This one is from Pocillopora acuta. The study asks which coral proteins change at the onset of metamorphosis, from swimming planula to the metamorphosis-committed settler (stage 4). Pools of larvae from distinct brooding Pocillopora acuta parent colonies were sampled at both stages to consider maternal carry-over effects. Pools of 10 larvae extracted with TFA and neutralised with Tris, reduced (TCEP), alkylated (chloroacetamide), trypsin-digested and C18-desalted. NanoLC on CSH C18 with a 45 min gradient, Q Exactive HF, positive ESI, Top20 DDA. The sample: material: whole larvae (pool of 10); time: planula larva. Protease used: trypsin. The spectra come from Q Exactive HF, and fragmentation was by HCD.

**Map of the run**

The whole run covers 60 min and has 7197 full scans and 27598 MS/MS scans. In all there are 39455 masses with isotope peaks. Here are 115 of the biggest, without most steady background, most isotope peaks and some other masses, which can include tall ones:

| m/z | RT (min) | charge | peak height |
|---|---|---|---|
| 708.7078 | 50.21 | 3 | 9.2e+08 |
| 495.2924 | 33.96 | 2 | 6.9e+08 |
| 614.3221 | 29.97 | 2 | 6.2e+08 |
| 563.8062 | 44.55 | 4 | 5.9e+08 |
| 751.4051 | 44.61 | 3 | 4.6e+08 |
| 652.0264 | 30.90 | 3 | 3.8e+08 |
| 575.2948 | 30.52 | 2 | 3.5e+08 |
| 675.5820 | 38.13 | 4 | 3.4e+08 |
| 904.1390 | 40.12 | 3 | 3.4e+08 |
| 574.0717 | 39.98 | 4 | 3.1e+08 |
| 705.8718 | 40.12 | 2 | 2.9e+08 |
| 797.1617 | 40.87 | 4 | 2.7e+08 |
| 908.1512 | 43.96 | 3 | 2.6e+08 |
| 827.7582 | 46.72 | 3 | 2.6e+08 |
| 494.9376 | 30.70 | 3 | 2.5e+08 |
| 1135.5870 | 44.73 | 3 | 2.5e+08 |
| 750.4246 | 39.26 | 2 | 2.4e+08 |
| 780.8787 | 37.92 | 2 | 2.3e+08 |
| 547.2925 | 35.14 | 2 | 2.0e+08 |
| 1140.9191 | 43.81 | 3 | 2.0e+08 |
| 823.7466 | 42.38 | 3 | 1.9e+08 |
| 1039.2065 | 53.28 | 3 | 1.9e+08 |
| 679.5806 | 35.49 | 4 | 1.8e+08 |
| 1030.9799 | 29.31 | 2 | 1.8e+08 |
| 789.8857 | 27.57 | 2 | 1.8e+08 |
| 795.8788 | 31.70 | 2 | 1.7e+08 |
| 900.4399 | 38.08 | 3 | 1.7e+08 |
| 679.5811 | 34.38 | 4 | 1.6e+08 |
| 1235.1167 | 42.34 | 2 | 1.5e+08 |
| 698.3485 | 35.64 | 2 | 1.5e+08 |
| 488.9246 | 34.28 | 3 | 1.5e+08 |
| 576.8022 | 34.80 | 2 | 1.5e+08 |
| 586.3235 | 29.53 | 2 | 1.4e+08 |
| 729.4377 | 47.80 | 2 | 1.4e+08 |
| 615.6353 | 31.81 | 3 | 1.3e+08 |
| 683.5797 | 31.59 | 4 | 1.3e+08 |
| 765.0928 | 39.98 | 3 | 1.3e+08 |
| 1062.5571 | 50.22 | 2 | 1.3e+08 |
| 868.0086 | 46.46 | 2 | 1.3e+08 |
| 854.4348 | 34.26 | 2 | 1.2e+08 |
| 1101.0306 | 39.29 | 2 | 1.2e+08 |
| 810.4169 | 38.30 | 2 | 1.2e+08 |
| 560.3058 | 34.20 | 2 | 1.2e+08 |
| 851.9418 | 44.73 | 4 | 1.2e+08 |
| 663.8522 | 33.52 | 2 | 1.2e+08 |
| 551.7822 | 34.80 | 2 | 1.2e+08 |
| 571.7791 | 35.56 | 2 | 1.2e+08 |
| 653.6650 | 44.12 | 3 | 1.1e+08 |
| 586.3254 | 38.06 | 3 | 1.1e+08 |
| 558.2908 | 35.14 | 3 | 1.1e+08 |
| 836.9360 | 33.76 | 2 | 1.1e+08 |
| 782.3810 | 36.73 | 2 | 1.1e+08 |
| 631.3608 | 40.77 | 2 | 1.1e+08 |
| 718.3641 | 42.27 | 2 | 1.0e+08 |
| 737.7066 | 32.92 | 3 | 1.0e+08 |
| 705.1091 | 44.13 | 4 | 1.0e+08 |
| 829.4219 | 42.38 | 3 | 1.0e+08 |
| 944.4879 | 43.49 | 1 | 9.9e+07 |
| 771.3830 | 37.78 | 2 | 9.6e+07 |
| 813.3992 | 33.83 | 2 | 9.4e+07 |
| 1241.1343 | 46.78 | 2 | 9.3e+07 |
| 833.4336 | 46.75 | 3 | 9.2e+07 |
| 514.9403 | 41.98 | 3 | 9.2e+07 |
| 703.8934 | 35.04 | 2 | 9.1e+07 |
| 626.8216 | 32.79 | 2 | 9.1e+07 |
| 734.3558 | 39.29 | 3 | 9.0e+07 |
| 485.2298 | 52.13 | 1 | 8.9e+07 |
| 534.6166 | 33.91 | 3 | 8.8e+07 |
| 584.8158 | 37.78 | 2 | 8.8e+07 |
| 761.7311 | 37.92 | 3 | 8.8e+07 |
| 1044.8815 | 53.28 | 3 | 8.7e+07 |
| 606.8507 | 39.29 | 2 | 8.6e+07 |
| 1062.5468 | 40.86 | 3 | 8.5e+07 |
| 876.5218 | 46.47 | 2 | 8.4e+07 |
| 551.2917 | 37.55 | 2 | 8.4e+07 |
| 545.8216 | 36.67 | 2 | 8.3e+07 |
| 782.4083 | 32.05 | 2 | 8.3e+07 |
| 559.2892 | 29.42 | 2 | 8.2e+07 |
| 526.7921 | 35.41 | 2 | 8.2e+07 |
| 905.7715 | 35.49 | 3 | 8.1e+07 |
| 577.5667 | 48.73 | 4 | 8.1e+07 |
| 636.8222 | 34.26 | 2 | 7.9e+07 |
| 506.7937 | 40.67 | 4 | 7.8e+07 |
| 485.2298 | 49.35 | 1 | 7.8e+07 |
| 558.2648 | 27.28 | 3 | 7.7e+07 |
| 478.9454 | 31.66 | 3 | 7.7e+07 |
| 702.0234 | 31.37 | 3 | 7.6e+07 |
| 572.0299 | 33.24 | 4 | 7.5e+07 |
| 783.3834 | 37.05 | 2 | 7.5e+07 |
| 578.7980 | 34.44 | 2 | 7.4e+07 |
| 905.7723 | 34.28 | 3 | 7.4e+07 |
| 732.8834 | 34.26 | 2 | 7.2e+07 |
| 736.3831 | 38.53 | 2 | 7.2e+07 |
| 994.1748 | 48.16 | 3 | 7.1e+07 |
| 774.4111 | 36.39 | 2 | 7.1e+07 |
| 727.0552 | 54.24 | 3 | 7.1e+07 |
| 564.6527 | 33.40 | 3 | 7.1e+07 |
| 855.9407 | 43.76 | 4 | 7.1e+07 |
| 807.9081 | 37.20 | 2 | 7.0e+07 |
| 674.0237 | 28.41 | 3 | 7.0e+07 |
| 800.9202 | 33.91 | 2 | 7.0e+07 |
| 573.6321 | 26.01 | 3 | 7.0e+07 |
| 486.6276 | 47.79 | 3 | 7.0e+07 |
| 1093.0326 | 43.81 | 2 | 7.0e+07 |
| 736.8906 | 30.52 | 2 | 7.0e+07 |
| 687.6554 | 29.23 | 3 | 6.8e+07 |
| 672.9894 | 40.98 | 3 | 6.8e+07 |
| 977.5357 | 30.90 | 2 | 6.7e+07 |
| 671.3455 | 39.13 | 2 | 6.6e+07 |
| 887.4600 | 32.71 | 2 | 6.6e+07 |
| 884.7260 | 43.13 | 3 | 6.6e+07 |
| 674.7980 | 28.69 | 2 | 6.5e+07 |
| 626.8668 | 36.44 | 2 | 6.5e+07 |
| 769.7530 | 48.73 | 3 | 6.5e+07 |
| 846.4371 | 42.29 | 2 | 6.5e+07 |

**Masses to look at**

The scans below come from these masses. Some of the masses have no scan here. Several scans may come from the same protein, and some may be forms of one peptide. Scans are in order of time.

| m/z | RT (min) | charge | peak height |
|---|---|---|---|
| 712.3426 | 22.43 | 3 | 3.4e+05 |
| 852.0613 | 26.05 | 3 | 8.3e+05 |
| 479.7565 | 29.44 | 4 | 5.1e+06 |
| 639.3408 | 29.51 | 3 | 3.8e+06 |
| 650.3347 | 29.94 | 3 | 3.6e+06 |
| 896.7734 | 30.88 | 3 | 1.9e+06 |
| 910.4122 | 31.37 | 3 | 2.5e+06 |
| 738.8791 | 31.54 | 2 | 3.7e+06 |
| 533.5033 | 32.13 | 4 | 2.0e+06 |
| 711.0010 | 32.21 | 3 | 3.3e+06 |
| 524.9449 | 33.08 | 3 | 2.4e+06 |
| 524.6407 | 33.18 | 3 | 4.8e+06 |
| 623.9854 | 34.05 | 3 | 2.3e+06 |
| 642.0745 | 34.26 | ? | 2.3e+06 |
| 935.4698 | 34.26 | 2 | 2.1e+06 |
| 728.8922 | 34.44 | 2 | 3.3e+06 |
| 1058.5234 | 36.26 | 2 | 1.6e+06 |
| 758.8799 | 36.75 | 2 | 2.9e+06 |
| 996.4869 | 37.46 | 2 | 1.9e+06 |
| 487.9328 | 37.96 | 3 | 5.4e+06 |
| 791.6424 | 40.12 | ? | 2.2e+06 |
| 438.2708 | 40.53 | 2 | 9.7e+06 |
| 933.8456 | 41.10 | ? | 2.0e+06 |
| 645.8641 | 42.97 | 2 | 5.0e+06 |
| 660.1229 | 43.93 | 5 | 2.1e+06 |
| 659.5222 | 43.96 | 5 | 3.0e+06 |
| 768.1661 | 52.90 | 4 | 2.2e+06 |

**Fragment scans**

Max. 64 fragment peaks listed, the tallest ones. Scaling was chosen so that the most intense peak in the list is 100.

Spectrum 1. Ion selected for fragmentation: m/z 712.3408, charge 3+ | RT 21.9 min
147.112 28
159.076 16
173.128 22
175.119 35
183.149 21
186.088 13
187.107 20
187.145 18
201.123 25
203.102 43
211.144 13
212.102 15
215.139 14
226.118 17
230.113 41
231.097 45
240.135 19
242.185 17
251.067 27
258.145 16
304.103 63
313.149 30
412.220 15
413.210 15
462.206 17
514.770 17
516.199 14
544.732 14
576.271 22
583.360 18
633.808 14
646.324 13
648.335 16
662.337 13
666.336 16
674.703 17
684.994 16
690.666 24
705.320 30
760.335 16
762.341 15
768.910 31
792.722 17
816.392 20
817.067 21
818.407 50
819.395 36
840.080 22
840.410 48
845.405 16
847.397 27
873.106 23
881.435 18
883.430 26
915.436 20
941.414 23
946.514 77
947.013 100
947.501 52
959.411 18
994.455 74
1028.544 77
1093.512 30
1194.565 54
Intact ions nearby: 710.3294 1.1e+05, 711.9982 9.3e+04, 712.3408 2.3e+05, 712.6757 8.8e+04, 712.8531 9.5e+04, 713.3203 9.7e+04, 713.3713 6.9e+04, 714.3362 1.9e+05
Assignment: FNTHETQTM[+15.9949]PIIEHYEK with an M+1 precursor
How sure: 70%
Source protein: UMP-CMP kinase (PMEA_00006517, A0AAU9WK31, Pocillopora meandrina), if the peptide is right
Annotation: 1028.54 y_8 | 994.46 b_16^2+ | 818.41 y_6 | 705.32 y_5 | 147.11 y_1 | 690.67 parent-CH4SO^3+ | 941.41 b_8-H2O | 576.27 y_4 | 959.41 b_8 | 514.77 y_8^2+ | 258.15 y_2-H2O | 544.73 b_9-H2O^2+

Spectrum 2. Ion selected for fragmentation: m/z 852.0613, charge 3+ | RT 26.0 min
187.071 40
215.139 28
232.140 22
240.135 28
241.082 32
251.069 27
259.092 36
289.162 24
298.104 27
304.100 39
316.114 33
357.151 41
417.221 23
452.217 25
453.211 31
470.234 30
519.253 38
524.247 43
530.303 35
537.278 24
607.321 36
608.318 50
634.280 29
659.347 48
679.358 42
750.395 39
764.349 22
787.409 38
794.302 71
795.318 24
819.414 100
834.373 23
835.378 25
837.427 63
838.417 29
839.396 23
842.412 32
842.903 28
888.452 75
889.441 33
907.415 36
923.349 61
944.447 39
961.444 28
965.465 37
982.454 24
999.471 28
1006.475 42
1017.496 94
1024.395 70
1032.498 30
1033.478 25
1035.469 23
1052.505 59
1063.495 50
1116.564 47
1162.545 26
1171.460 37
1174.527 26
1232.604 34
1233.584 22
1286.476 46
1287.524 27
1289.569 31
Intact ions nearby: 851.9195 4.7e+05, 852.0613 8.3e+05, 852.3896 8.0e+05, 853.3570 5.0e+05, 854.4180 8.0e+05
Assignment: NNQLEANYQESM[+15.9949]VETQELQNR
How sure: 90%
Source protein: Uncharacterized protein (pdam_00001022, A0A3M6T6I6, Pocillopora damicornis)
Annotation: 1017.50 y_8 | 888.45 y_7 | 659.35 y_5 | 1116.56 y_9 | 357.15 b_3 | 787.41 y_6 | 530.30 y_4 | 453.21 b_4-NH3 | 470.23 b_4 | 289.16 y_2 | 417.22 y_3

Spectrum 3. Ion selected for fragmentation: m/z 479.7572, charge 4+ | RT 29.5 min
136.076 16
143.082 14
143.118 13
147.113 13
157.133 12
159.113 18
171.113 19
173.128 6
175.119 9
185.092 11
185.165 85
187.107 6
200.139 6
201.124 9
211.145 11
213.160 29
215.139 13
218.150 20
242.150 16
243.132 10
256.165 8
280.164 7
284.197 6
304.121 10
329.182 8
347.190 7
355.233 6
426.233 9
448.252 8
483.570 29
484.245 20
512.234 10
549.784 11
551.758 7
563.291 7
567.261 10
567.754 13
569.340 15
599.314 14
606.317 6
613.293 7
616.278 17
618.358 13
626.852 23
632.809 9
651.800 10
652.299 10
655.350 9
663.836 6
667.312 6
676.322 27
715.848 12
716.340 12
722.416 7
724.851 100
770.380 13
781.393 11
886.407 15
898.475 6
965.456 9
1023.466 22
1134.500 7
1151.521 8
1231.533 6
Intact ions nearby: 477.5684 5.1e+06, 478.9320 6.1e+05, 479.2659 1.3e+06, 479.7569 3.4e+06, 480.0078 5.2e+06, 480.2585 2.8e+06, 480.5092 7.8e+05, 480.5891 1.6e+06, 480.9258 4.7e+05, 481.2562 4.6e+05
Assignment: IVAALPSIQHC[+57.0215]LEHEAK
How sure: 99%
Source protein: Phosphoglycerate kinase (PMEA_00005683, A0AAU9WH11, Pocillopora meandrina)
Annotation: 724.85 y_12^2+ | 185.17 a_2 | 483.57 y_12^3+ | 213.16 b_2 | 676.32 y_11^2+ | 1023.47 y_8 | 484.25 y_4 | 218.15 y_2 | 171.11 internal VA | 242.15 internal IQ | 886.41 y_7 | 143.08 internal AA | 143.12 internal VA-CO | 147.11 y_1 | 215.14 internal LE-CO | 567.75 y_9-NH3^2+ | 716.34 y_12-NH3^2+ | 715.85 y_12-H2O^2+ | 781.39 y_13^2+ | 185.09 internal PS | 211.15 internal LP | 243.13 internal LE | 567.26 y_9-H2O^2+ | 512.23 y_8^2+ | 201.12 y_2-NH3 | 426.23 internal PSIQ | 632.81 y_10^2+ | 256.17 internal AAL | 1151.52 y_9 | 329.18 y_3-H2O | 563.29 internal PSIQH | 1134.50 y_9-NH3 | 347.19 y_3 | 613.29 y_5 | 667.31 y_11-H2O^2+ | 355.23 b_4 | 284.20 b_3 | 200.14 y_2-H2O

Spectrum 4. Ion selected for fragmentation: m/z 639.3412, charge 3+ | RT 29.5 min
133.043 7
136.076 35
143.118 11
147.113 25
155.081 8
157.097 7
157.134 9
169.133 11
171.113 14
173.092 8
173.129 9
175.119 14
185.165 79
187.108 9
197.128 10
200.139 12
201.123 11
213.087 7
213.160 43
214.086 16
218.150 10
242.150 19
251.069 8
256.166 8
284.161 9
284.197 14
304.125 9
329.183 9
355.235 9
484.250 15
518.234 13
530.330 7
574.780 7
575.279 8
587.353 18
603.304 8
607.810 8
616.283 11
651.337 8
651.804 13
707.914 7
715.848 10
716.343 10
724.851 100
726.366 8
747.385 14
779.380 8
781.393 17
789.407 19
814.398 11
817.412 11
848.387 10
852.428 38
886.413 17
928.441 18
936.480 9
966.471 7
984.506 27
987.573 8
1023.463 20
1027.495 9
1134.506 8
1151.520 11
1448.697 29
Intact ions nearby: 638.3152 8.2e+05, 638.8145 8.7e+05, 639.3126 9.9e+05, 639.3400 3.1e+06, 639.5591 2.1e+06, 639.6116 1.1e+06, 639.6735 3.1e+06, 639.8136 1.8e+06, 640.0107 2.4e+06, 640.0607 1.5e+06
Same neutral mass as scan 3, in a different charge state and at about the same time. Shared peaks include that scan's y_1, y_2, y_4, y_7, y_8, y_9, y_12^2+ and y_13^2+.
Assignment: IVAALPSIQHC[+57.0215]LEHEAK
How sure: 99%
Source protein: Phosphoglycerate kinase (PMEA_00005683, A0AAU9WH11, Pocillopora meandrina)
Annotation: 724.85 y_12^2+ | 185.17 a_2 | 213.16 b_2 | 852.43 y_15^2+ | 1448.70 y_12 | 147.11 y_1 | 1023.46 y_8 | 242.15 internal IQ | 781.39 y_13^2+ | 886.41 y_7 | 484.25 y_4 | 284.20 b_3 | 171.11 internal VA | 200.14 y_2-H2O | 1151.52 y_9 | 201.12 y_2-NH3 | 143.12 internal VA-CO | 716.34 y_12-NH3^2+ | 715.85 y_12-H2O^2+ | 218.15 y_2 | 355.24 b_4 | 329.18 y_3-H2O | 256.17 internal AAL | 1134.51 y_9-NH3 | 133.04 immonium C(cam)

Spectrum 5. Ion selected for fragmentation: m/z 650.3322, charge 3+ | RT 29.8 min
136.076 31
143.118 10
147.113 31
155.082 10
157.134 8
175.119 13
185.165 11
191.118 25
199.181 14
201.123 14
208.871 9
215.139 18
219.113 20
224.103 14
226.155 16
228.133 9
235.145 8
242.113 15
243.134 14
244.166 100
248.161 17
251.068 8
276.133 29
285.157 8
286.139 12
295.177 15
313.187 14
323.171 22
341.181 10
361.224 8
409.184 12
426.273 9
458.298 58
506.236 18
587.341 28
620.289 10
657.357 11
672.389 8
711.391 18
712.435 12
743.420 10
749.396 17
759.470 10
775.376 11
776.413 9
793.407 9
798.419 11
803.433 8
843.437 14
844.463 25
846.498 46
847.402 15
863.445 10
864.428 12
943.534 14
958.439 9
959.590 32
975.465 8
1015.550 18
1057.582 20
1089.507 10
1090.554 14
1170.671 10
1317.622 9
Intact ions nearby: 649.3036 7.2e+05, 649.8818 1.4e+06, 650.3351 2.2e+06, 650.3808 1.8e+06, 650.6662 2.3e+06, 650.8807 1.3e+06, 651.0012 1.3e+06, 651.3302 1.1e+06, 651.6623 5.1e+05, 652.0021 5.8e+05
Assignment: FAGLDLNQGAVNPHGVDPK
How sure: 90%
Source protein: RNA helicase (pdam_00003468, A0A3M6V4L8, Pocillopora damicornis)
Annotation: 244.17 y_2 | 147.11 y_1 | 276.13 b_3 | 191.12 a_2 | 219.11 b_2 | 506.24 internal PHGVD | 749.40 y_7 | 226.16 y_2-H2O | 1090.55 y_11 | 409.18 internal HGVD | 286.14 internal GLD | 341.18 y_3-H2O | 863.45 y_8 | 228.13 internal GAV | 285.16 internal AVN

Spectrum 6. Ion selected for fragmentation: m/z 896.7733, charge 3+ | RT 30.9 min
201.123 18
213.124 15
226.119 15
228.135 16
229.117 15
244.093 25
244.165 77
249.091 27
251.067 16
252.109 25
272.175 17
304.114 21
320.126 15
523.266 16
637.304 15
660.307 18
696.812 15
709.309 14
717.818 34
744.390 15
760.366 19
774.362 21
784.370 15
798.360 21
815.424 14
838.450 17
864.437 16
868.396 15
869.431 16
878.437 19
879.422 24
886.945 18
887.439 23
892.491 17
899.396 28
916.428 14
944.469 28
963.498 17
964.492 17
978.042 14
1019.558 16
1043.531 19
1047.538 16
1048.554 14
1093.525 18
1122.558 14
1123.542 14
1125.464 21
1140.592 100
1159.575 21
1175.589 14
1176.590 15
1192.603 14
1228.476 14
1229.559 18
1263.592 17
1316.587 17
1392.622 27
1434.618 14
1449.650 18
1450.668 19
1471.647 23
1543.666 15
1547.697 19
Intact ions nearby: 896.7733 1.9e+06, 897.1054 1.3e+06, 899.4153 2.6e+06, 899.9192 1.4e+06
Assignment: HNTGINFDKYEDIPVEATGQDVPK with an M+1 precursor
How sure: 99%
Source protein: RNA helicase (pdam_00003468, A0A3M6V4L8, Pocillopora damicornis)
Annotation: 1140.59 y_11 | 244.17 y_2 | 717.82 b_12^2+ | 899.40 b_8 | 944.47 y_9 | 244.09 internal QD | 252.11 b_2 | 774.36 b_13^2+ | 1159.58 y_21-NH3^2+ | 1547.70 b_13 | 1043.53 y_10 | 201.12 internal DI-CO | 660.31 b_11^2+ | 228.14 internal IN | 523.27 b_5 | 784.37 b_7 | 229.12 internal DI | 744.39 y_7 | 637.30 b_6 | 1123.54 y_11-NH3 | 1434.62 b_12 | 1122.56 y_11-H2O | 815.42 y_8 | 709.31 b_12-NH3^2+

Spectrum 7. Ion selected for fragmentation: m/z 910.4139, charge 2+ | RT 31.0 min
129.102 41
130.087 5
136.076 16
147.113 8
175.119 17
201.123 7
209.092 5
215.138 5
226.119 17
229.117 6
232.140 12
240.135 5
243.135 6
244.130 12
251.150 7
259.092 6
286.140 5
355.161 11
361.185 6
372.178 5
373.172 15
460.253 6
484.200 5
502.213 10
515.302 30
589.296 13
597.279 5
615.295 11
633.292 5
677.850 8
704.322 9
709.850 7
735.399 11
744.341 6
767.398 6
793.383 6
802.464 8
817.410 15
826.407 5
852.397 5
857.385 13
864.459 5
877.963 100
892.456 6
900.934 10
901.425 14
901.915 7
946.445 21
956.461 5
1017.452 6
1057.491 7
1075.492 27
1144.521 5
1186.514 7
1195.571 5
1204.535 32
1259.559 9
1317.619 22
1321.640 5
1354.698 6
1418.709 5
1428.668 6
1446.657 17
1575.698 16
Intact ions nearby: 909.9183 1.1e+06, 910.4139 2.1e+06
Assignment: DKEELEEELDEVEGR with an M+1 precursor
How sure: 99%
Source protein: Uncharacterized protein (pdam_00001022, A0A3M6T6I6, Pocillopora damicornis)
Annotation: 1204.54 y_10 | 1075.49 y_9 | 1317.62 y_11 | 946.45 y_8 | 175.12 y_1 | 1446.66 y_12 | 226.12 b_2-H2O | 1575.70 y_13 | 817.41 y_7 | 373.17 b_3 | 589.30 y_5 | 232.14 y_2 | 244.13 b_2 | 355.16 b_3-H2O | 615.30 b_5 | 502.21 b_4 | 704.32 y_6 | 201.12 internal LD-CO | 1057.49 y_9-H2O | 1186.51 y_10-H2O | 460.25 y_4 | 361.19 y_3 | 243.14 internal EL | 229.12 internal LD | 744.34 b_6 | 1428.67 y_12-H2O | 259.09 internal EE | 484.20 b_4-H2O | 597.28 b_5-H2O | 852.40 y_14^2+ | 286.14 internal VEG | 372.18 internal EEL | 215.14 internal EL-CO

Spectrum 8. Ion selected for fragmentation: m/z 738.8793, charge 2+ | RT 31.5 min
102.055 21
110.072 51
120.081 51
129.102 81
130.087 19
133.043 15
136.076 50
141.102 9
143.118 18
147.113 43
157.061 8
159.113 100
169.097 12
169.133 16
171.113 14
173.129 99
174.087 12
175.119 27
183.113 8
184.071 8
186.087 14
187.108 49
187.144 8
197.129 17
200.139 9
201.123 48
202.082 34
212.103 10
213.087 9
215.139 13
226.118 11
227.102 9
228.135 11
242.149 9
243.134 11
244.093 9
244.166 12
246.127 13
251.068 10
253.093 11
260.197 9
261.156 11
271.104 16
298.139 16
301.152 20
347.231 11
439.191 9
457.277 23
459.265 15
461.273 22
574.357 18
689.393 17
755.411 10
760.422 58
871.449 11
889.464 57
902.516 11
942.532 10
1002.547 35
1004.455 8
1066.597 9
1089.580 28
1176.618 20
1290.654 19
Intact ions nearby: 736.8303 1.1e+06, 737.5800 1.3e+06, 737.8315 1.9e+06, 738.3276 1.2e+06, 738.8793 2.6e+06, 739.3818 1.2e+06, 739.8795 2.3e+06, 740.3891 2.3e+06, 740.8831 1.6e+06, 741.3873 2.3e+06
Assignment: SVNSSLEGEINSLK
How sure: 99%
Source protein: Uncharacterized protein (pdam_00001022, A0A3M6T6I6, Pocillopora damicornis)
Annotation: 159.11 a_2 | 129.10 y_1-H2O | 760.42 y_7 | 889.46 y_8 | 187.11 b_2 | 147.11 y_1 | 1002.55 y_9 | 1089.58 y_10 | 461.27 y_4 | 102.06 immonium E | 301.15 b_3 | 1176.62 y_11 | 130.09 y_1-NH3 | 1290.65 y_12 | 574.36 y_5 | 169.10 b_2-H2O | 871.45 y_8-H2O | 347.23 y_3 | 260.20 y_2

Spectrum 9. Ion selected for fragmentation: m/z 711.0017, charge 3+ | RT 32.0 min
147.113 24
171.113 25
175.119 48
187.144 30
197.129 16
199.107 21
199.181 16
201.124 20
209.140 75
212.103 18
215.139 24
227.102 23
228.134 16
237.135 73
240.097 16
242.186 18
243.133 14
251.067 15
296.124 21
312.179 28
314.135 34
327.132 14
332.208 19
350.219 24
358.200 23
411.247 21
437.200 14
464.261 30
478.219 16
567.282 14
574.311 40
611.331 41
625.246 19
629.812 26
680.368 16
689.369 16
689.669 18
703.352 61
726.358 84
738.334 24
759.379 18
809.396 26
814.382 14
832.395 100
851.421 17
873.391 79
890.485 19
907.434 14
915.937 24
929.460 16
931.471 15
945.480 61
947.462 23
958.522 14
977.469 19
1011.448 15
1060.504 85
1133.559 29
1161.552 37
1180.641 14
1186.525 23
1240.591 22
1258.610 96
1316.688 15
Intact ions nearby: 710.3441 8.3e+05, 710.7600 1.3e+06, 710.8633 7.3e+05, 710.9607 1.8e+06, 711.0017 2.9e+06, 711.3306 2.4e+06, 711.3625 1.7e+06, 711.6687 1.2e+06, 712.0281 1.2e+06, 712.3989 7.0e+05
Assignment: HVINFDM[+15.9949]PTDIEEYVHR
How sure: 99%
Source protein: RNA helicase (pdam_00003468, A0A3M6V4L8, Pocillopora damicornis)
Annotation: 832.40 y_6 | 1258.61 y_10 | 1060.50 y_8 | 726.36 b_6 | 873.39 b_7 | 209.14 a_2 | 237.14 b_2 | 945.48 y_7 | 703.35 y_5 | 175.12 y_1 | 611.33 b_5 | 574.31 y_4 | 1161.55 y_9 | 314.14 internal PTD | 464.26 b_4 | 312.18 y_2 | 809.40 b_7-CH4SO | 629.81 y_10^2+ | 171.11 internal PT-CO | 350.22 b_3 | 215.14 internal IE-CO | 1186.53 b_10 | 1240.59 y_10-H2O | 296.12 internal PTD-H2O | 411.25 y_3 | 199.11 internal PT | 332.21 b_3-H2O | 689.67 parent-CH4SO^3+ | 228.13 internal IN | 243.13 internal IE | 437.20 b_7^2+ | 814.38 y_6-H2O

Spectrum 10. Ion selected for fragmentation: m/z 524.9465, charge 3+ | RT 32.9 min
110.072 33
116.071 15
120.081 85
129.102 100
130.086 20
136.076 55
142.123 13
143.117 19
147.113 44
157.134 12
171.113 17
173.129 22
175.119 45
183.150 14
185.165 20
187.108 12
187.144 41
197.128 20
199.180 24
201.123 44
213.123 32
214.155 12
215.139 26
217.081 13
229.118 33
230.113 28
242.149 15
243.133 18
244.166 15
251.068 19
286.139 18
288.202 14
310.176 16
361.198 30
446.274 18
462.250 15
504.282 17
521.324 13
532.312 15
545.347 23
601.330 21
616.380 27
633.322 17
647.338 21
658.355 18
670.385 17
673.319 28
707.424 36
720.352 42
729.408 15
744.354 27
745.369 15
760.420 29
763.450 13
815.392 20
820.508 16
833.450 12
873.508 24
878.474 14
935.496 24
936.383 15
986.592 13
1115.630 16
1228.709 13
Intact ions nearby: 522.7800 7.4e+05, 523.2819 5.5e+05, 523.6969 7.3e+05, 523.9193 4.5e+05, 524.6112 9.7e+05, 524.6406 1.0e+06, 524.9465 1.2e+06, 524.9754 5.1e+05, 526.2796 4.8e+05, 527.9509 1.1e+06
Assignment: LQEQVAALSEELSR
How sure: 90%
Source protein: Uncharacterized protein (pdam_00001022, A0A3M6T6I6, Pocillopora damicornis)
Annotation: 175.12 y_1 | 720.35 y_6 | 504.28 y_4 | 633.32 y_5 | 242.15 b_2 | 833.45 y_7 | 214.16 a_2

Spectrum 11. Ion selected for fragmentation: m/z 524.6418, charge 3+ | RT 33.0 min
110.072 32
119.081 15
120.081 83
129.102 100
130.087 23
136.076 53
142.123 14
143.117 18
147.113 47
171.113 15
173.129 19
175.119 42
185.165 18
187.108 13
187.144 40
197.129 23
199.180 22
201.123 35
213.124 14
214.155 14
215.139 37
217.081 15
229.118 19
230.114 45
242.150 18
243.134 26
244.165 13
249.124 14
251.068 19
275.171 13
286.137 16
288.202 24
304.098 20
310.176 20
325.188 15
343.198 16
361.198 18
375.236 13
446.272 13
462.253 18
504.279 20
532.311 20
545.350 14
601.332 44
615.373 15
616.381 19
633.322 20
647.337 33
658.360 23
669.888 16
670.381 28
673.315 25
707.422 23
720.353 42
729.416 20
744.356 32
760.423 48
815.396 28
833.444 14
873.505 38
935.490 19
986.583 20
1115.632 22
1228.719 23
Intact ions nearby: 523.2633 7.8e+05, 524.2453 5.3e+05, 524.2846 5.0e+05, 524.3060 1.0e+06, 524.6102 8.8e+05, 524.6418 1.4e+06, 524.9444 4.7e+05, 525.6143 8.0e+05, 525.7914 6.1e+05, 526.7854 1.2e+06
Assignment: ITQLELLLDKEQK with an M+1 precursor
How sure: 99%
Source protein: Uncharacterized protein (pdam_00001022, A0A3M6T6I6, Pocillopora damicornis)
Annotation: 129.10 y_1-H2O | 760.42 y_6 | 147.11 y_1 | 187.14 a_2 | 873.51 y_7 | 215.14 b_2 | 647.34 y_5 | 670.38 y_11-NH3^2+ | 1228.72 y_10 | 197.13 b_2-H2O | 130.09 y_1-NH3 | 1115.63 y_9 | 986.58 y_8 | 729.42 y_12^2+ | 532.31 y_4 | 343.20 b_3 | 669.89 y_11-H2O^2+ | 325.19 b_3-H2O | 275.17 y_2

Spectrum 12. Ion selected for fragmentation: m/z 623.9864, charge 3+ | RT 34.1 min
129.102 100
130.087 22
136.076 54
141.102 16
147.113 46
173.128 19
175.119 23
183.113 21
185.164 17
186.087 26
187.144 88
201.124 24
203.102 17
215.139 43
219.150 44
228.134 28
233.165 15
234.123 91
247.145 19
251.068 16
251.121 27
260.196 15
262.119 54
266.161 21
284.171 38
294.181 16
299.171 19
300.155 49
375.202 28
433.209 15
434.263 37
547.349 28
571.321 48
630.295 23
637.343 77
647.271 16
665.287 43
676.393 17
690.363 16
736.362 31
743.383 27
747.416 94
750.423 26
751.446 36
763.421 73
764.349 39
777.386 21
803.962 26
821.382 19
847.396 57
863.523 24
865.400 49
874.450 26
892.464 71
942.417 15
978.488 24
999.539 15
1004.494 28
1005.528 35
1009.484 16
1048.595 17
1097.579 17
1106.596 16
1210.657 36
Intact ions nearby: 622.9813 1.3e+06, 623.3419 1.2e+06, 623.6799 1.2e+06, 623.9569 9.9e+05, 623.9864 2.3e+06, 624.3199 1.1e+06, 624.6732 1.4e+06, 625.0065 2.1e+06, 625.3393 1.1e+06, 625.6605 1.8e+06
Assignment: YRDETVTLESEISSLK
How sure: 99%
Source protein: Uncharacterized protein (pdam_00001022, A0A3M6T6I6, Pocillopora damicornis)
Annotation: 129.10 y_1-H2O | 763.42 y_7 | 892.46 y_8 | 847.40 b_7-H2O | 136.08 immonium Y | 865.40 b_7 | 147.11 y_1 | 665.29 b_5 | 764.35 b_6 | 434.26 y_4 | 1005.53 y_9 | 736.36 a_6 | 547.35 y_5 | 874.45 y_8-H2O | 978.49 b_8 | 130.09 y_1-NH3 | 676.39 y_6 | 647.27 b_5-H2O | 1106.60 y_10 | 260.20 y_2 | 433.21 b_7^2+

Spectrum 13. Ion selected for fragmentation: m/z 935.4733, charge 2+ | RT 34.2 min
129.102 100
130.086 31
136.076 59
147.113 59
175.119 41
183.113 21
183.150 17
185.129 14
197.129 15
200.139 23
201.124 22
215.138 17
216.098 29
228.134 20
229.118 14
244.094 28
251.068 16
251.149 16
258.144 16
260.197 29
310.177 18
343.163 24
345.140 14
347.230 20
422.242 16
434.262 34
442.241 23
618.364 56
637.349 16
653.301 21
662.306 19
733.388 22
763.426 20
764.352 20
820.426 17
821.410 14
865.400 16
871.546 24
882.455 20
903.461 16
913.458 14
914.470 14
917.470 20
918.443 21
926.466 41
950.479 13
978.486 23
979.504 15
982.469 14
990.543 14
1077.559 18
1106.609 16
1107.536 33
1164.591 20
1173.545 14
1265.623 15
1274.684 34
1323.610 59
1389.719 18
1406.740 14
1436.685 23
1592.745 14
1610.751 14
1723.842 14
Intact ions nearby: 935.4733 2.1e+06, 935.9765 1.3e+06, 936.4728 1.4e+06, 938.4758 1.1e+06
The same neutral mass as scan 12, at another charge and at about the same time. Shared peaks include scan 12's b_6, b_7, b_8, y_1, y_2, y_4, y_7 and y_10.
Assignment: YRDETVTLESEISSLK
How sure: 99%
Source protein: Uncharacterized protein (pdam_00001022, A0A3M6T6I6, Pocillopora damicornis)
Annotation: 129.10 y_1-H2O | 136.08 immonium Y | 147.11 y_1 | 1323.61 b_11 | 926.47 parent-H2O^2+ | 434.26 y_4 | 1107.54 b_9 | 130.09 y_1-NH3 | 260.20 y_2 | 1436.69 b_12 | 978.49 b_8 | 653.30 b_11-H2O^2+ | 347.23 y_3 | 764.35 b_6 | 763.43 y_7 | 662.31 b_11^2+ | 865.40 b_7 | 1106.61 y_10 | 1610.75 b_14 | 1723.84 b_15 | 1592.75 b_14-H2O
Likely also present: QVDFNTSSGLSDPVFGAK/2 at m/z 934.96, with 228.13 b_2 | 343.16 b_3 | 422.24 y_4 | 618.36 y_6 | 733.39 y_7 | 820.43 y_8 | 1077.56 y_11 | 1164.59 y_12

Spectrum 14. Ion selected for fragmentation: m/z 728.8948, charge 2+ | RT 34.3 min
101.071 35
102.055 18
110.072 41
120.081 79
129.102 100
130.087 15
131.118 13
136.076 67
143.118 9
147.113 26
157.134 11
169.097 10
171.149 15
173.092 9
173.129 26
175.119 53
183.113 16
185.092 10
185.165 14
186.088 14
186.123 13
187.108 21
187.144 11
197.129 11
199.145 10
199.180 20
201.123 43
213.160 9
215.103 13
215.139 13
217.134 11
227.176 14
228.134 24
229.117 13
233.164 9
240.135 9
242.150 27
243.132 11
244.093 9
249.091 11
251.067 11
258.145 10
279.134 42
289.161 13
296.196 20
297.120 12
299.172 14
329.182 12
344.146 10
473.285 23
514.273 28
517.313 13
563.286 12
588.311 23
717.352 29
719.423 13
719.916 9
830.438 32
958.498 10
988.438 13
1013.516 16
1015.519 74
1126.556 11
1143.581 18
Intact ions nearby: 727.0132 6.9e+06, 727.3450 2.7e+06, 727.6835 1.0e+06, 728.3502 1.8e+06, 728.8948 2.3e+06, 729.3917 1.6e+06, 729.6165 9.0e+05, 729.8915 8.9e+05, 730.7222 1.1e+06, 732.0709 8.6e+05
Assignment: LSLQGQLEDAINR
How sure: 99%
Source protein: Uncharacterized protein (pdam_00001022, A0A3M6T6I6, Pocillopora damicornis)
Annotation: 1015.52 y_9 | 175.12 y_1 | 201.12 b_2 | 101.07 immonium Q | 830.44 y_7 | 717.35 y_6 | 173.13 a_2 | 473.29 y_4 | 588.31 y_5 | 296.20 b_3-H2O | 1143.58 y_10 | 102.06 immonium E | 183.11 b_2-H2O | 299.17 internal LQG | 289.16 y_2 | 329.18 internal SLQ | 563.29 y_10-H2O^2+ | 1126.56 y_10-NH3 | 958.50 y_8

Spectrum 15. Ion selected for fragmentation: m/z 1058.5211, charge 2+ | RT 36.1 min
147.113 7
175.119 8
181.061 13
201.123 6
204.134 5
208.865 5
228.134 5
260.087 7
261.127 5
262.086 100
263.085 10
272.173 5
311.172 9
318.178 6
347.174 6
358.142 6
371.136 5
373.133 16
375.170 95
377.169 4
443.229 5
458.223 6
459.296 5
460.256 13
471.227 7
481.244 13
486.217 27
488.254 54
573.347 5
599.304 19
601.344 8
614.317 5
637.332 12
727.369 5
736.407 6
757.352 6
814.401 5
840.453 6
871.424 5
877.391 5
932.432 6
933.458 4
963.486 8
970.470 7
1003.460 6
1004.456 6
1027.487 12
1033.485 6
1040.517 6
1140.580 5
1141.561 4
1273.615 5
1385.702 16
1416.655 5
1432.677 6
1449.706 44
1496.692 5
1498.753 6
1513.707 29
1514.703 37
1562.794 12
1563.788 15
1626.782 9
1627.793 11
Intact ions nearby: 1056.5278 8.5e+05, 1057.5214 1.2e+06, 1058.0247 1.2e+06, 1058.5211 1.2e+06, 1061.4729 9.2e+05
Assignment: VADLESQVDLLGQENEDLK with an M+1 precursor
How sure: 30%
Alternatives: VADLESQ[+0.9840]VDLLGQENEDLK [15%]
Either deamidation, or the instrument picked a heavier isotope.
Source protein: Uncharacterized protein (pdam_00001022, A0A3M6T6I6, Pocillopora damicornis), if the peptide is right
Annotation for the leading candidate: 1027.49 y_9-H2O | 147.11 y_1 | 932.43 y_8 | 1140.58 y_10-H2O | 1273.62 y_11 | 1141.56 y_10-NH3

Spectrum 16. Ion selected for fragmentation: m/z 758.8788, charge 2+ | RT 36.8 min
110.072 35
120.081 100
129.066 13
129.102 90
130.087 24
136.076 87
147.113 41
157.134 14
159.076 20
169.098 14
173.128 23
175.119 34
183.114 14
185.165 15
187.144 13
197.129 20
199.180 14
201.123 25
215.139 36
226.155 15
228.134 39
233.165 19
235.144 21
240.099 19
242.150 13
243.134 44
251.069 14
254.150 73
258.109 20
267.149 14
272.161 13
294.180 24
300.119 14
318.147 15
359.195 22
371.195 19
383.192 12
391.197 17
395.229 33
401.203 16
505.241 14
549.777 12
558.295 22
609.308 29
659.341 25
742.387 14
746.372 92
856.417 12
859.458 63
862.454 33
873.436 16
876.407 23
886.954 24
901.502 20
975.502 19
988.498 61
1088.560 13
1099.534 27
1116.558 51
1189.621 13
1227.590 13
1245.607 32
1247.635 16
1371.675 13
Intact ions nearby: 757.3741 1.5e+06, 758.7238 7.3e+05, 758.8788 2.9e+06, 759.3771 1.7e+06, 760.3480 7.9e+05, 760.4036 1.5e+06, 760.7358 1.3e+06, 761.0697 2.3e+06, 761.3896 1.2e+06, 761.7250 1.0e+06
Assignment: GTLEQEISTYTFK
How sure: 99%
Source protein: Uncharacterized protein (pdam_00001022, A0A3M6T6I6, Pocillopora damicornis)
Annotation: 120.08 immonium F | 746.37 y_6 | 129.10 y_1-H2O | 136.08 immonium Y | 254.15 b_3-H2O | 859.46 y_7 | 988.50 y_8 | 1116.56 y_9 | 243.13 internal LE | 147.11 y_1 | 215.14 internal TL | 395.23 y_3 | 1245.61 y_10 | 1099.53 y_9-NH3 | 659.34 y_5 | 201.12 internal IS | 130.09 y_1-NH3 | 294.18 y_2 | 173.13 internal IS-CO | 558.30 y_4 | 197.13 internal TL-H2O | 258.11 internal EQ | 159.08 b_2 | 240.10 internal EQ-H2O | 371.20 internal LEQ | 401.20 b_4 | 183.11 internal IS-H2O | 1227.59 y_10-H2O | 272.16 b_3 | 187.14 internal TL-CO | 549.78 y_9-H2O^2+ | 383.19 b_4-H2O

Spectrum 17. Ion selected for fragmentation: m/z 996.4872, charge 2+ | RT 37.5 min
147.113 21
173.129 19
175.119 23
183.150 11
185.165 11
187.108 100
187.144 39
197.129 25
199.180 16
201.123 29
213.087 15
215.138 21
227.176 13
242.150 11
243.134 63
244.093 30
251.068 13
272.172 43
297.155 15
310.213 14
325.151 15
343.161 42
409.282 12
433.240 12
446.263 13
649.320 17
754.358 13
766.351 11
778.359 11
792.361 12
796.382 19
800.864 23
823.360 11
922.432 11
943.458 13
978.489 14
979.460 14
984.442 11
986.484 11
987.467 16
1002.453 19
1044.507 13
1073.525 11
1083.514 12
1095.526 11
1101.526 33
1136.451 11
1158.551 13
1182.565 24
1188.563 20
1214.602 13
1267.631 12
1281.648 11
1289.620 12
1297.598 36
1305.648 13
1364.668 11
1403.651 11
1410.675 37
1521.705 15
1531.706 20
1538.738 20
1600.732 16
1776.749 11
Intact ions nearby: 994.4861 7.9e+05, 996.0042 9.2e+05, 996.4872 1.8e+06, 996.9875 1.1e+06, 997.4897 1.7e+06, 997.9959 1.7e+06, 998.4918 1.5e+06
Assignment: YGTEDLVSHVSTGGGASLEL
How sure: 90%
Source protein: Phosphoglycerate kinase (PMEA_00005683, A0AAU9WH11, Pocillopora meandrina)
Annotation: 243.13 y_2-H2O | 1101.53 b_10 | 800.86 b_17-H2O^2+ | 1188.56 b_11 | 1531.71 b_16 | 1002.45 b_9 | 987.47 parent-H2O^2+ | 1600.73 b_17-H2O | 1214.60 y_13 | 1289.62 b_12 | 1083.51 b_10-H2O | 1073.53 a_10 | 778.36 b_7 | 1403.65 b_14 | 984.44 b_9-H2O | 766.35 b_16^2+

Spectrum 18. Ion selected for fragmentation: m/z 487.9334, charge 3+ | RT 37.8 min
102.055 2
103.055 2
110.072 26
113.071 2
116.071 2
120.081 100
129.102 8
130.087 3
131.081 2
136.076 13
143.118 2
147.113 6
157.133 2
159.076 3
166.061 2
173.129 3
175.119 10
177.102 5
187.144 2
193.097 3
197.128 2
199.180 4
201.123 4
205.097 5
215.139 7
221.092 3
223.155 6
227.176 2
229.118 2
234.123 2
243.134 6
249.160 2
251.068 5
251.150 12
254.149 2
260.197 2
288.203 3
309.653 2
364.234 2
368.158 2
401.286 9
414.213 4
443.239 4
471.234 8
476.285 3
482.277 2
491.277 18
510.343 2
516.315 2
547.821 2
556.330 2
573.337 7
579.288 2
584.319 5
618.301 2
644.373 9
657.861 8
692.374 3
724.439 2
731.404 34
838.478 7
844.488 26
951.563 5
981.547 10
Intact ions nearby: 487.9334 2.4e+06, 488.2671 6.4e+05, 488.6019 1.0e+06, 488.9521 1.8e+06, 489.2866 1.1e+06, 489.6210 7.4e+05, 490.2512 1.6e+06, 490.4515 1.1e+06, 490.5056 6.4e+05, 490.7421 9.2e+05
Assignment: FGYIHLSAGDLLR
How sure: 99%
Source protein: UMP-CMP kinase (PMEA_00006517, A0AAU9WK31, Pocillopora meandrina)
Annotation: 120.08 immonium F | 731.40 y_7 | 110.07 immonium H | 844.49 y_8 | 491.28 y_9^2+ | 136.08 immonium Y | 251.15 internal IH | 981.55 y_9 | 175.12 y_1 | 644.37 y_6 | 401.29 y_3 | 657.86 y_12^2+ | 471.23 internal GYIH | 573.34 y_5 | 223.16 internal IH-CO | 177.10 a_2 | 205.10 b_2 | 201.12 internal LS | 414.21 internal YIH | 199.18 internal LL-CO | 288.20 y_2 | 193.10 internal GY-CO | 173.13 internal LS-CO | 221.09 internal GY | 159.08 internal SA | 618.30 b_5 | 131.08 internal SA-CO | 227.18 internal LL | 547.82 y_10^2+ | 482.28 y_9-H2O^2+ | 364.23 internal IHL | 368.16 b_3 | 516.32 y_4 | 309.65 b_5^2+ | 229.12 internal DL

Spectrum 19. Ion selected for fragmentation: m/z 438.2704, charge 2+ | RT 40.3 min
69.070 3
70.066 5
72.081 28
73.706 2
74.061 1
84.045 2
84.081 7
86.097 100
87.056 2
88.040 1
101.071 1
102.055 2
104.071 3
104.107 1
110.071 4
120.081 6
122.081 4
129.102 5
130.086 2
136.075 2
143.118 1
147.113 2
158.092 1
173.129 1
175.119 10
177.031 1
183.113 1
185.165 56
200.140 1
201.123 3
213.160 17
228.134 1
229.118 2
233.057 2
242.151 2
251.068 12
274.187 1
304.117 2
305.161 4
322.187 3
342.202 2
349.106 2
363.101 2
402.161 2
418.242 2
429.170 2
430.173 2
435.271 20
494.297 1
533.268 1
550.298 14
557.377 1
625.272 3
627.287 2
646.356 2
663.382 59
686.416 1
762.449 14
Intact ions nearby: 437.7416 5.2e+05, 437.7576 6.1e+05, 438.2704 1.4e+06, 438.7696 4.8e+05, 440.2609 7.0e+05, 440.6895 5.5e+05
Assignment: IVLDLFR
How sure: 99%
Source protein: Phosphoglycerate kinase (PMEA_00005683, A0AAU9WH11, Pocillopora meandrina)
Annotation: 86.10 immonium L/I | 663.38 y_5 | 185.17 a_2 | 72.08 immonium V | 435.27 y_3 | 213.16 b_2 | 550.30 y_4 | 762.45 y_6 | 175.12 y_1 | 120.08 immonium F | 305.16 y_2-NH3 | 201.12 internal LD-CO | 322.19 y_2 | 342.20 internal LDL | 646.36 y_5-NH3 | 229.12 internal LD | 418.24 y_3-NH3 | 158.09 y_1-NH3 | 533.27 y_4-NH3 | 88.04 immonium D

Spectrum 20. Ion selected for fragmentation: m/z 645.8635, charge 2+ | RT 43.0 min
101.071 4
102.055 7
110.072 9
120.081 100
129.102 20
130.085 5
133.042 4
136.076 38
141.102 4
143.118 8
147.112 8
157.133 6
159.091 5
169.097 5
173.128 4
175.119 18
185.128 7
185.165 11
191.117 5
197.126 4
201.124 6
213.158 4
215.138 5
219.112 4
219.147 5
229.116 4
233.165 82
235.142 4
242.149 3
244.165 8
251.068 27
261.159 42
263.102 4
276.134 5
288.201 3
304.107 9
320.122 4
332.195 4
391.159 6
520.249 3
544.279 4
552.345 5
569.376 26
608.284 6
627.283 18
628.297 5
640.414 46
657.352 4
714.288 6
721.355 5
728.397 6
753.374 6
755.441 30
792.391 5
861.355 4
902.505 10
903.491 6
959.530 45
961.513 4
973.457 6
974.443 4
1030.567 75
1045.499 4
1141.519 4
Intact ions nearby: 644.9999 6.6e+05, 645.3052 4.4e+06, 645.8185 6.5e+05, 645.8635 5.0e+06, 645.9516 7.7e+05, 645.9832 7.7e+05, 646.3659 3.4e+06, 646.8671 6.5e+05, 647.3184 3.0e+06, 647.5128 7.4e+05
Assignment: FLAGFDAPLALR
How sure: 99%
Source protein: Poly [ADP-ribose] polymerase (pdam_00013936, A0A3M6U8G5, Pocillopora damicornis)
Annotation: 120.08 immonium F | 233.17 a_2 | 1030.57 y_10 | 640.41 y_6 | 959.53 y_9 | 261.16 b_2 | 755.44 y_7 | 569.38 y_5 | 175.12 y_1 | 902.51 y_8 | 185.13 internal LA | 391.16 internal AGFD | 157.13 internal LA-CO | 169.10 internal AP | 276.13 internal AGF | 552.35 y_5-NH3 | 332.20 b_3 | 320.12 internal GFD | 141.10 internal AP-CO | 263.10 internal FD | 242.15 internal LAG | 288.20 y_2

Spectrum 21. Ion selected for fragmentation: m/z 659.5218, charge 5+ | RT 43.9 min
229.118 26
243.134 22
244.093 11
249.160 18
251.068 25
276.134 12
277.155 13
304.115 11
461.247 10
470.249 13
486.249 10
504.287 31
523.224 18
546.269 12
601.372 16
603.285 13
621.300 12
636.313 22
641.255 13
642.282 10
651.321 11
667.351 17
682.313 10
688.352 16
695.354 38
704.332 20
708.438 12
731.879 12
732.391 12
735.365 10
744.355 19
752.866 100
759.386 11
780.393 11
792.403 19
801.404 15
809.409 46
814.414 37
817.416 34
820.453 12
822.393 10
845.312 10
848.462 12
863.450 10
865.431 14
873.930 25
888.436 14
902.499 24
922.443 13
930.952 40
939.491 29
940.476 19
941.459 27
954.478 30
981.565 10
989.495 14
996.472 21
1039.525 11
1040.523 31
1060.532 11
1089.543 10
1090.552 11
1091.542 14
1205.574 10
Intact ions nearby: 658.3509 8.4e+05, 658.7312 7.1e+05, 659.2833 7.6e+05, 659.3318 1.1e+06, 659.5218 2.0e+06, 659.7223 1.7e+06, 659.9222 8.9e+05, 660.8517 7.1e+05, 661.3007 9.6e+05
Assignment: unidentified

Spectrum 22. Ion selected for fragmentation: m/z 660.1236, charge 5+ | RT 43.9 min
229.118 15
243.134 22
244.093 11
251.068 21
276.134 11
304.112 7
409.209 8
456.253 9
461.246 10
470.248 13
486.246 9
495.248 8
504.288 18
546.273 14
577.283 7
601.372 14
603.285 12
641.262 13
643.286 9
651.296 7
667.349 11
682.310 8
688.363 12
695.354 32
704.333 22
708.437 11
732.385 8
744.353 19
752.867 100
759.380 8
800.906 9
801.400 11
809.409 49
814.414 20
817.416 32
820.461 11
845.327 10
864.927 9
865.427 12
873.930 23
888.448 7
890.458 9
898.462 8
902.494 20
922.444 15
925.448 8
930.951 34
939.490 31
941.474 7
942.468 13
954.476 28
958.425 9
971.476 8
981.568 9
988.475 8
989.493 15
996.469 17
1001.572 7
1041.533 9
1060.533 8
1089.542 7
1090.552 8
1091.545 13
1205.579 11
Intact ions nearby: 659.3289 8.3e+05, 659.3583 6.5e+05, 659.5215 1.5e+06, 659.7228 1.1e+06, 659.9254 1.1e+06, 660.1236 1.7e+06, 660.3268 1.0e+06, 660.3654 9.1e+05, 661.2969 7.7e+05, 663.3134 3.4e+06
Assignment: ELAPLKEGYETAM[+15.9949]NEVDALNHHLNEANTR with an M+1 precursor
How sure: 85%
Source protein: Uncharacterized protein (pdam_00001022, A0A3M6T6I6, Pocillopora damicornis)
Annotation: 752.87 y_13^2+ | 817.42 y_7 | 695.35 y_12^2+ | 954.48 y_8 | 243.13 b_2 | 704.33 y_6 | 744.35 y_13-NH3^2+ | 546.27 y_9^2+ | 1091.55 y_9 | 603.29 y_10^2+ | 688.36 internal PLKEGY | 820.46 b_8-H2O | 1205.58 y_10 | 461.25 y_4 | 409.21 y_7^2+

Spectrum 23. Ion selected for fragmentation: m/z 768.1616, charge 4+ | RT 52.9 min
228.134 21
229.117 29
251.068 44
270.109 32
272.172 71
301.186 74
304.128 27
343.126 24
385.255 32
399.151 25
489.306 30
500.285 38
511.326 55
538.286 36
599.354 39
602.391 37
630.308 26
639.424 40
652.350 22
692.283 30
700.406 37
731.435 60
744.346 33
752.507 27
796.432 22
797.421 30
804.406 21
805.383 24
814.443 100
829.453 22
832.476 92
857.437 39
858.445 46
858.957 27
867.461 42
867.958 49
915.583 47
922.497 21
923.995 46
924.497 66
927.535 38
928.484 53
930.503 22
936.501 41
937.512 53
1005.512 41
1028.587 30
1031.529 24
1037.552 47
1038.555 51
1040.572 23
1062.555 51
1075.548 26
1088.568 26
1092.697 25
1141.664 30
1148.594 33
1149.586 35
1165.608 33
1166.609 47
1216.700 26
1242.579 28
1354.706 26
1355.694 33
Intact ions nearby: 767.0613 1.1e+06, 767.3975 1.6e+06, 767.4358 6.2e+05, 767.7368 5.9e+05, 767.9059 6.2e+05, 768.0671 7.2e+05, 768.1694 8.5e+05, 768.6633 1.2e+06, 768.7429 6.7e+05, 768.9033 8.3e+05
Assignment: IKPLNEASDIETHLTALYNLTELALASK with an M+1 precursor
How sure: 40%
Alternatives: IKPLNEASDIETHLTALYN[+0.9840]LTELALASK [30%]; IKPLN[+0.9840]EASDIETHLTALYNLTELALASK [20%]
Either deamidation, or the instrument picked a heavier isotope.
Source protein: Poly [ADP-ribose] polymerase (pdam_00013936, A0A3M6U8G5, Pocillopora damicornis)
Annotation for the leading candidate: 832.48 y_8 | 924.50 b_17^2+ isotope | 731.44 y_7 | 1062.56 b_19^2+ | 867.96 b_16^2+ isotope | 924.00 b_17^2+ | 858.45 b_16-H2O^2+ | 867.46 b_16^2+ | 1005.51 b_18^2+ | 927.54 y_9-H2O | 602.39 y_6 | 489.31 y_5 | 858.96 b_16-NH3^2+

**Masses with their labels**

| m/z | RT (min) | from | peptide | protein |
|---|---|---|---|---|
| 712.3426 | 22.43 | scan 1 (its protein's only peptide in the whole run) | FNTHETQTM[+15.9949]PIIEHYEK with an M+1 precursor (uncertain) | UMP-CMP kinase (A0AAU9WK31), if the peptide is right (rests on one peptide) |
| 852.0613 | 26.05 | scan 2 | NNQLEANYQESM[+15.9949]VETQELQNR | Uncharacterized protein (A0A3M6T6I6) |
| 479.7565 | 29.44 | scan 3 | IVAALPSIQHC[+57.0215]LEHEAK | Phosphoglycerate kinase (A0AAU9WH11) |
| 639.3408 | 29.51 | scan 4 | IVAALPSIQHC[+57.0215]LEHEAK | Phosphoglycerate kinase (A0AAU9WH11) |
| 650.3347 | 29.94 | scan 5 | FAGLDLNQGAVNPHGVDPK | RNA helicase (A0A3M6V4L8) |
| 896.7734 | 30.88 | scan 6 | HNTGINFDKYEDIPVEATGQDVPK with an M+1 precursor | RNA helicase (A0A3M6V4L8) |
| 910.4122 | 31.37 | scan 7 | DKEELEEELDEVEGR with an M+1 precursor | Uncharacterized protein (A0A3M6T6I6) |
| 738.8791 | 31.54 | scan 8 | SVNSSLEGEINSLK | Uncharacterized protein (A0A3M6T6I6) |
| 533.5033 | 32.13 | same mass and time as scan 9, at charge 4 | HVINFDM[+15.9949]PTDIEEYVHR | RNA helicase (A0A3M6V4L8) |
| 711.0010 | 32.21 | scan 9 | HVINFDM[+15.9949]PTDIEEYVHR | RNA helicase (A0A3M6V4L8) |
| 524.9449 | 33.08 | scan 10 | LQEQVAALSEELSR | Uncharacterized protein (A0A3M6T6I6) |
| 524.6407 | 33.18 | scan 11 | ITQLELLLDKEQK with an M+1 precursor | Uncharacterized protein (A0A3M6T6I6) |
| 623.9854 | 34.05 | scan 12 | YRDETVTLESEISSLK | Uncharacterized protein (A0A3M6T6I6) |
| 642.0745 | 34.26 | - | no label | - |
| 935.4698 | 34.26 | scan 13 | YRDETVTLESEISSLK | Uncharacterized protein (A0A3M6T6I6) |
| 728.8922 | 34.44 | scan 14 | LSLQGQLEDAINR | Uncharacterized protein (A0A3M6T6I6) |
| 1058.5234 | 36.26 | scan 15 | VADLESQVDLLGQENEDLK with an M+1 precursor (only a guess) | Uncharacterized protein (A0A3M6T6I6), if the peptide is right |
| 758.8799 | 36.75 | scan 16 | GTLEQEISTYTFK | Uncharacterized protein (A0A3M6T6I6) |
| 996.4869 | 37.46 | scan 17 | YGTEDLVSHVSTGGGASLEL | Phosphoglycerate kinase (A0AAU9WH11) |
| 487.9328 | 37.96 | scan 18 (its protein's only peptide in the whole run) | FGYIHLSAGDLLR | UMP-CMP kinase (A0AAU9WK31) (rests on one peptide) |
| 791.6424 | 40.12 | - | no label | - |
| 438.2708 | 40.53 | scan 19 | IVLDLFR | Phosphoglycerate kinase (A0AAU9WH11) |
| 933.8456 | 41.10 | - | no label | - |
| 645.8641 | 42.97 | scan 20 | FLAGFDAPLALR | Poly [ADP-ribose] polymerase (A0A3M6U8G5) |
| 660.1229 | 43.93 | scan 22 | ELAPLKEGYETAM[+15.9949]NEVDALNHHLNEANTR with an M+1 precursor | Uncharacterized protein (A0A3M6T6I6) |
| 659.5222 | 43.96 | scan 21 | no label | - |
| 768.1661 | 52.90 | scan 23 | IKPLNEASDIETHLTALYNLTELALASK with an M+1 precursor (uncertain) | Poly [ADP-ribose] polymerase (A0A3M6U8G5) |

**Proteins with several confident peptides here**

- Scans 2, 7, 8, 10, 11, 12, 13, 14, 16 and 22: 9 peptides of Uncharacterized protein (pdam_00001022, A0A3M6T6I6, Pocillopora damicornis). These scans cover residues 1170-1190, 1523-1536, 1615-1629, 1813-1825, 2065-2077, 2221-2236, 2385-2426 and 2622-2635 of its 3917 residues. Scan 15 may belong here too.
- Scans 3, 4, 17 and 19: 3 peptides of Phosphoglycerate kinase (PMEA_00005683, A0AAU9WH11, Pocillopora meandrina). These scans cover residues 40-56, 265-271 and 383-402 of its 417 residues.
- Scans 5, 6 and 9: 3 peptides of RNA helicase (pdam_00003468, A0A3M6V4L8, Pocillopora damicornis). These scans cover residues 16-34, 166-189 and 520-536 of its 651 residues.
- Scans 20 and 23: 2 peptides of Poly [ADP-ribose] polymerase (pdam_00013936, A0A3M6U8G5, Pocillopora damicornis). These scans cover residues 1918-1929 and 2259-2286 of its 2525 residues.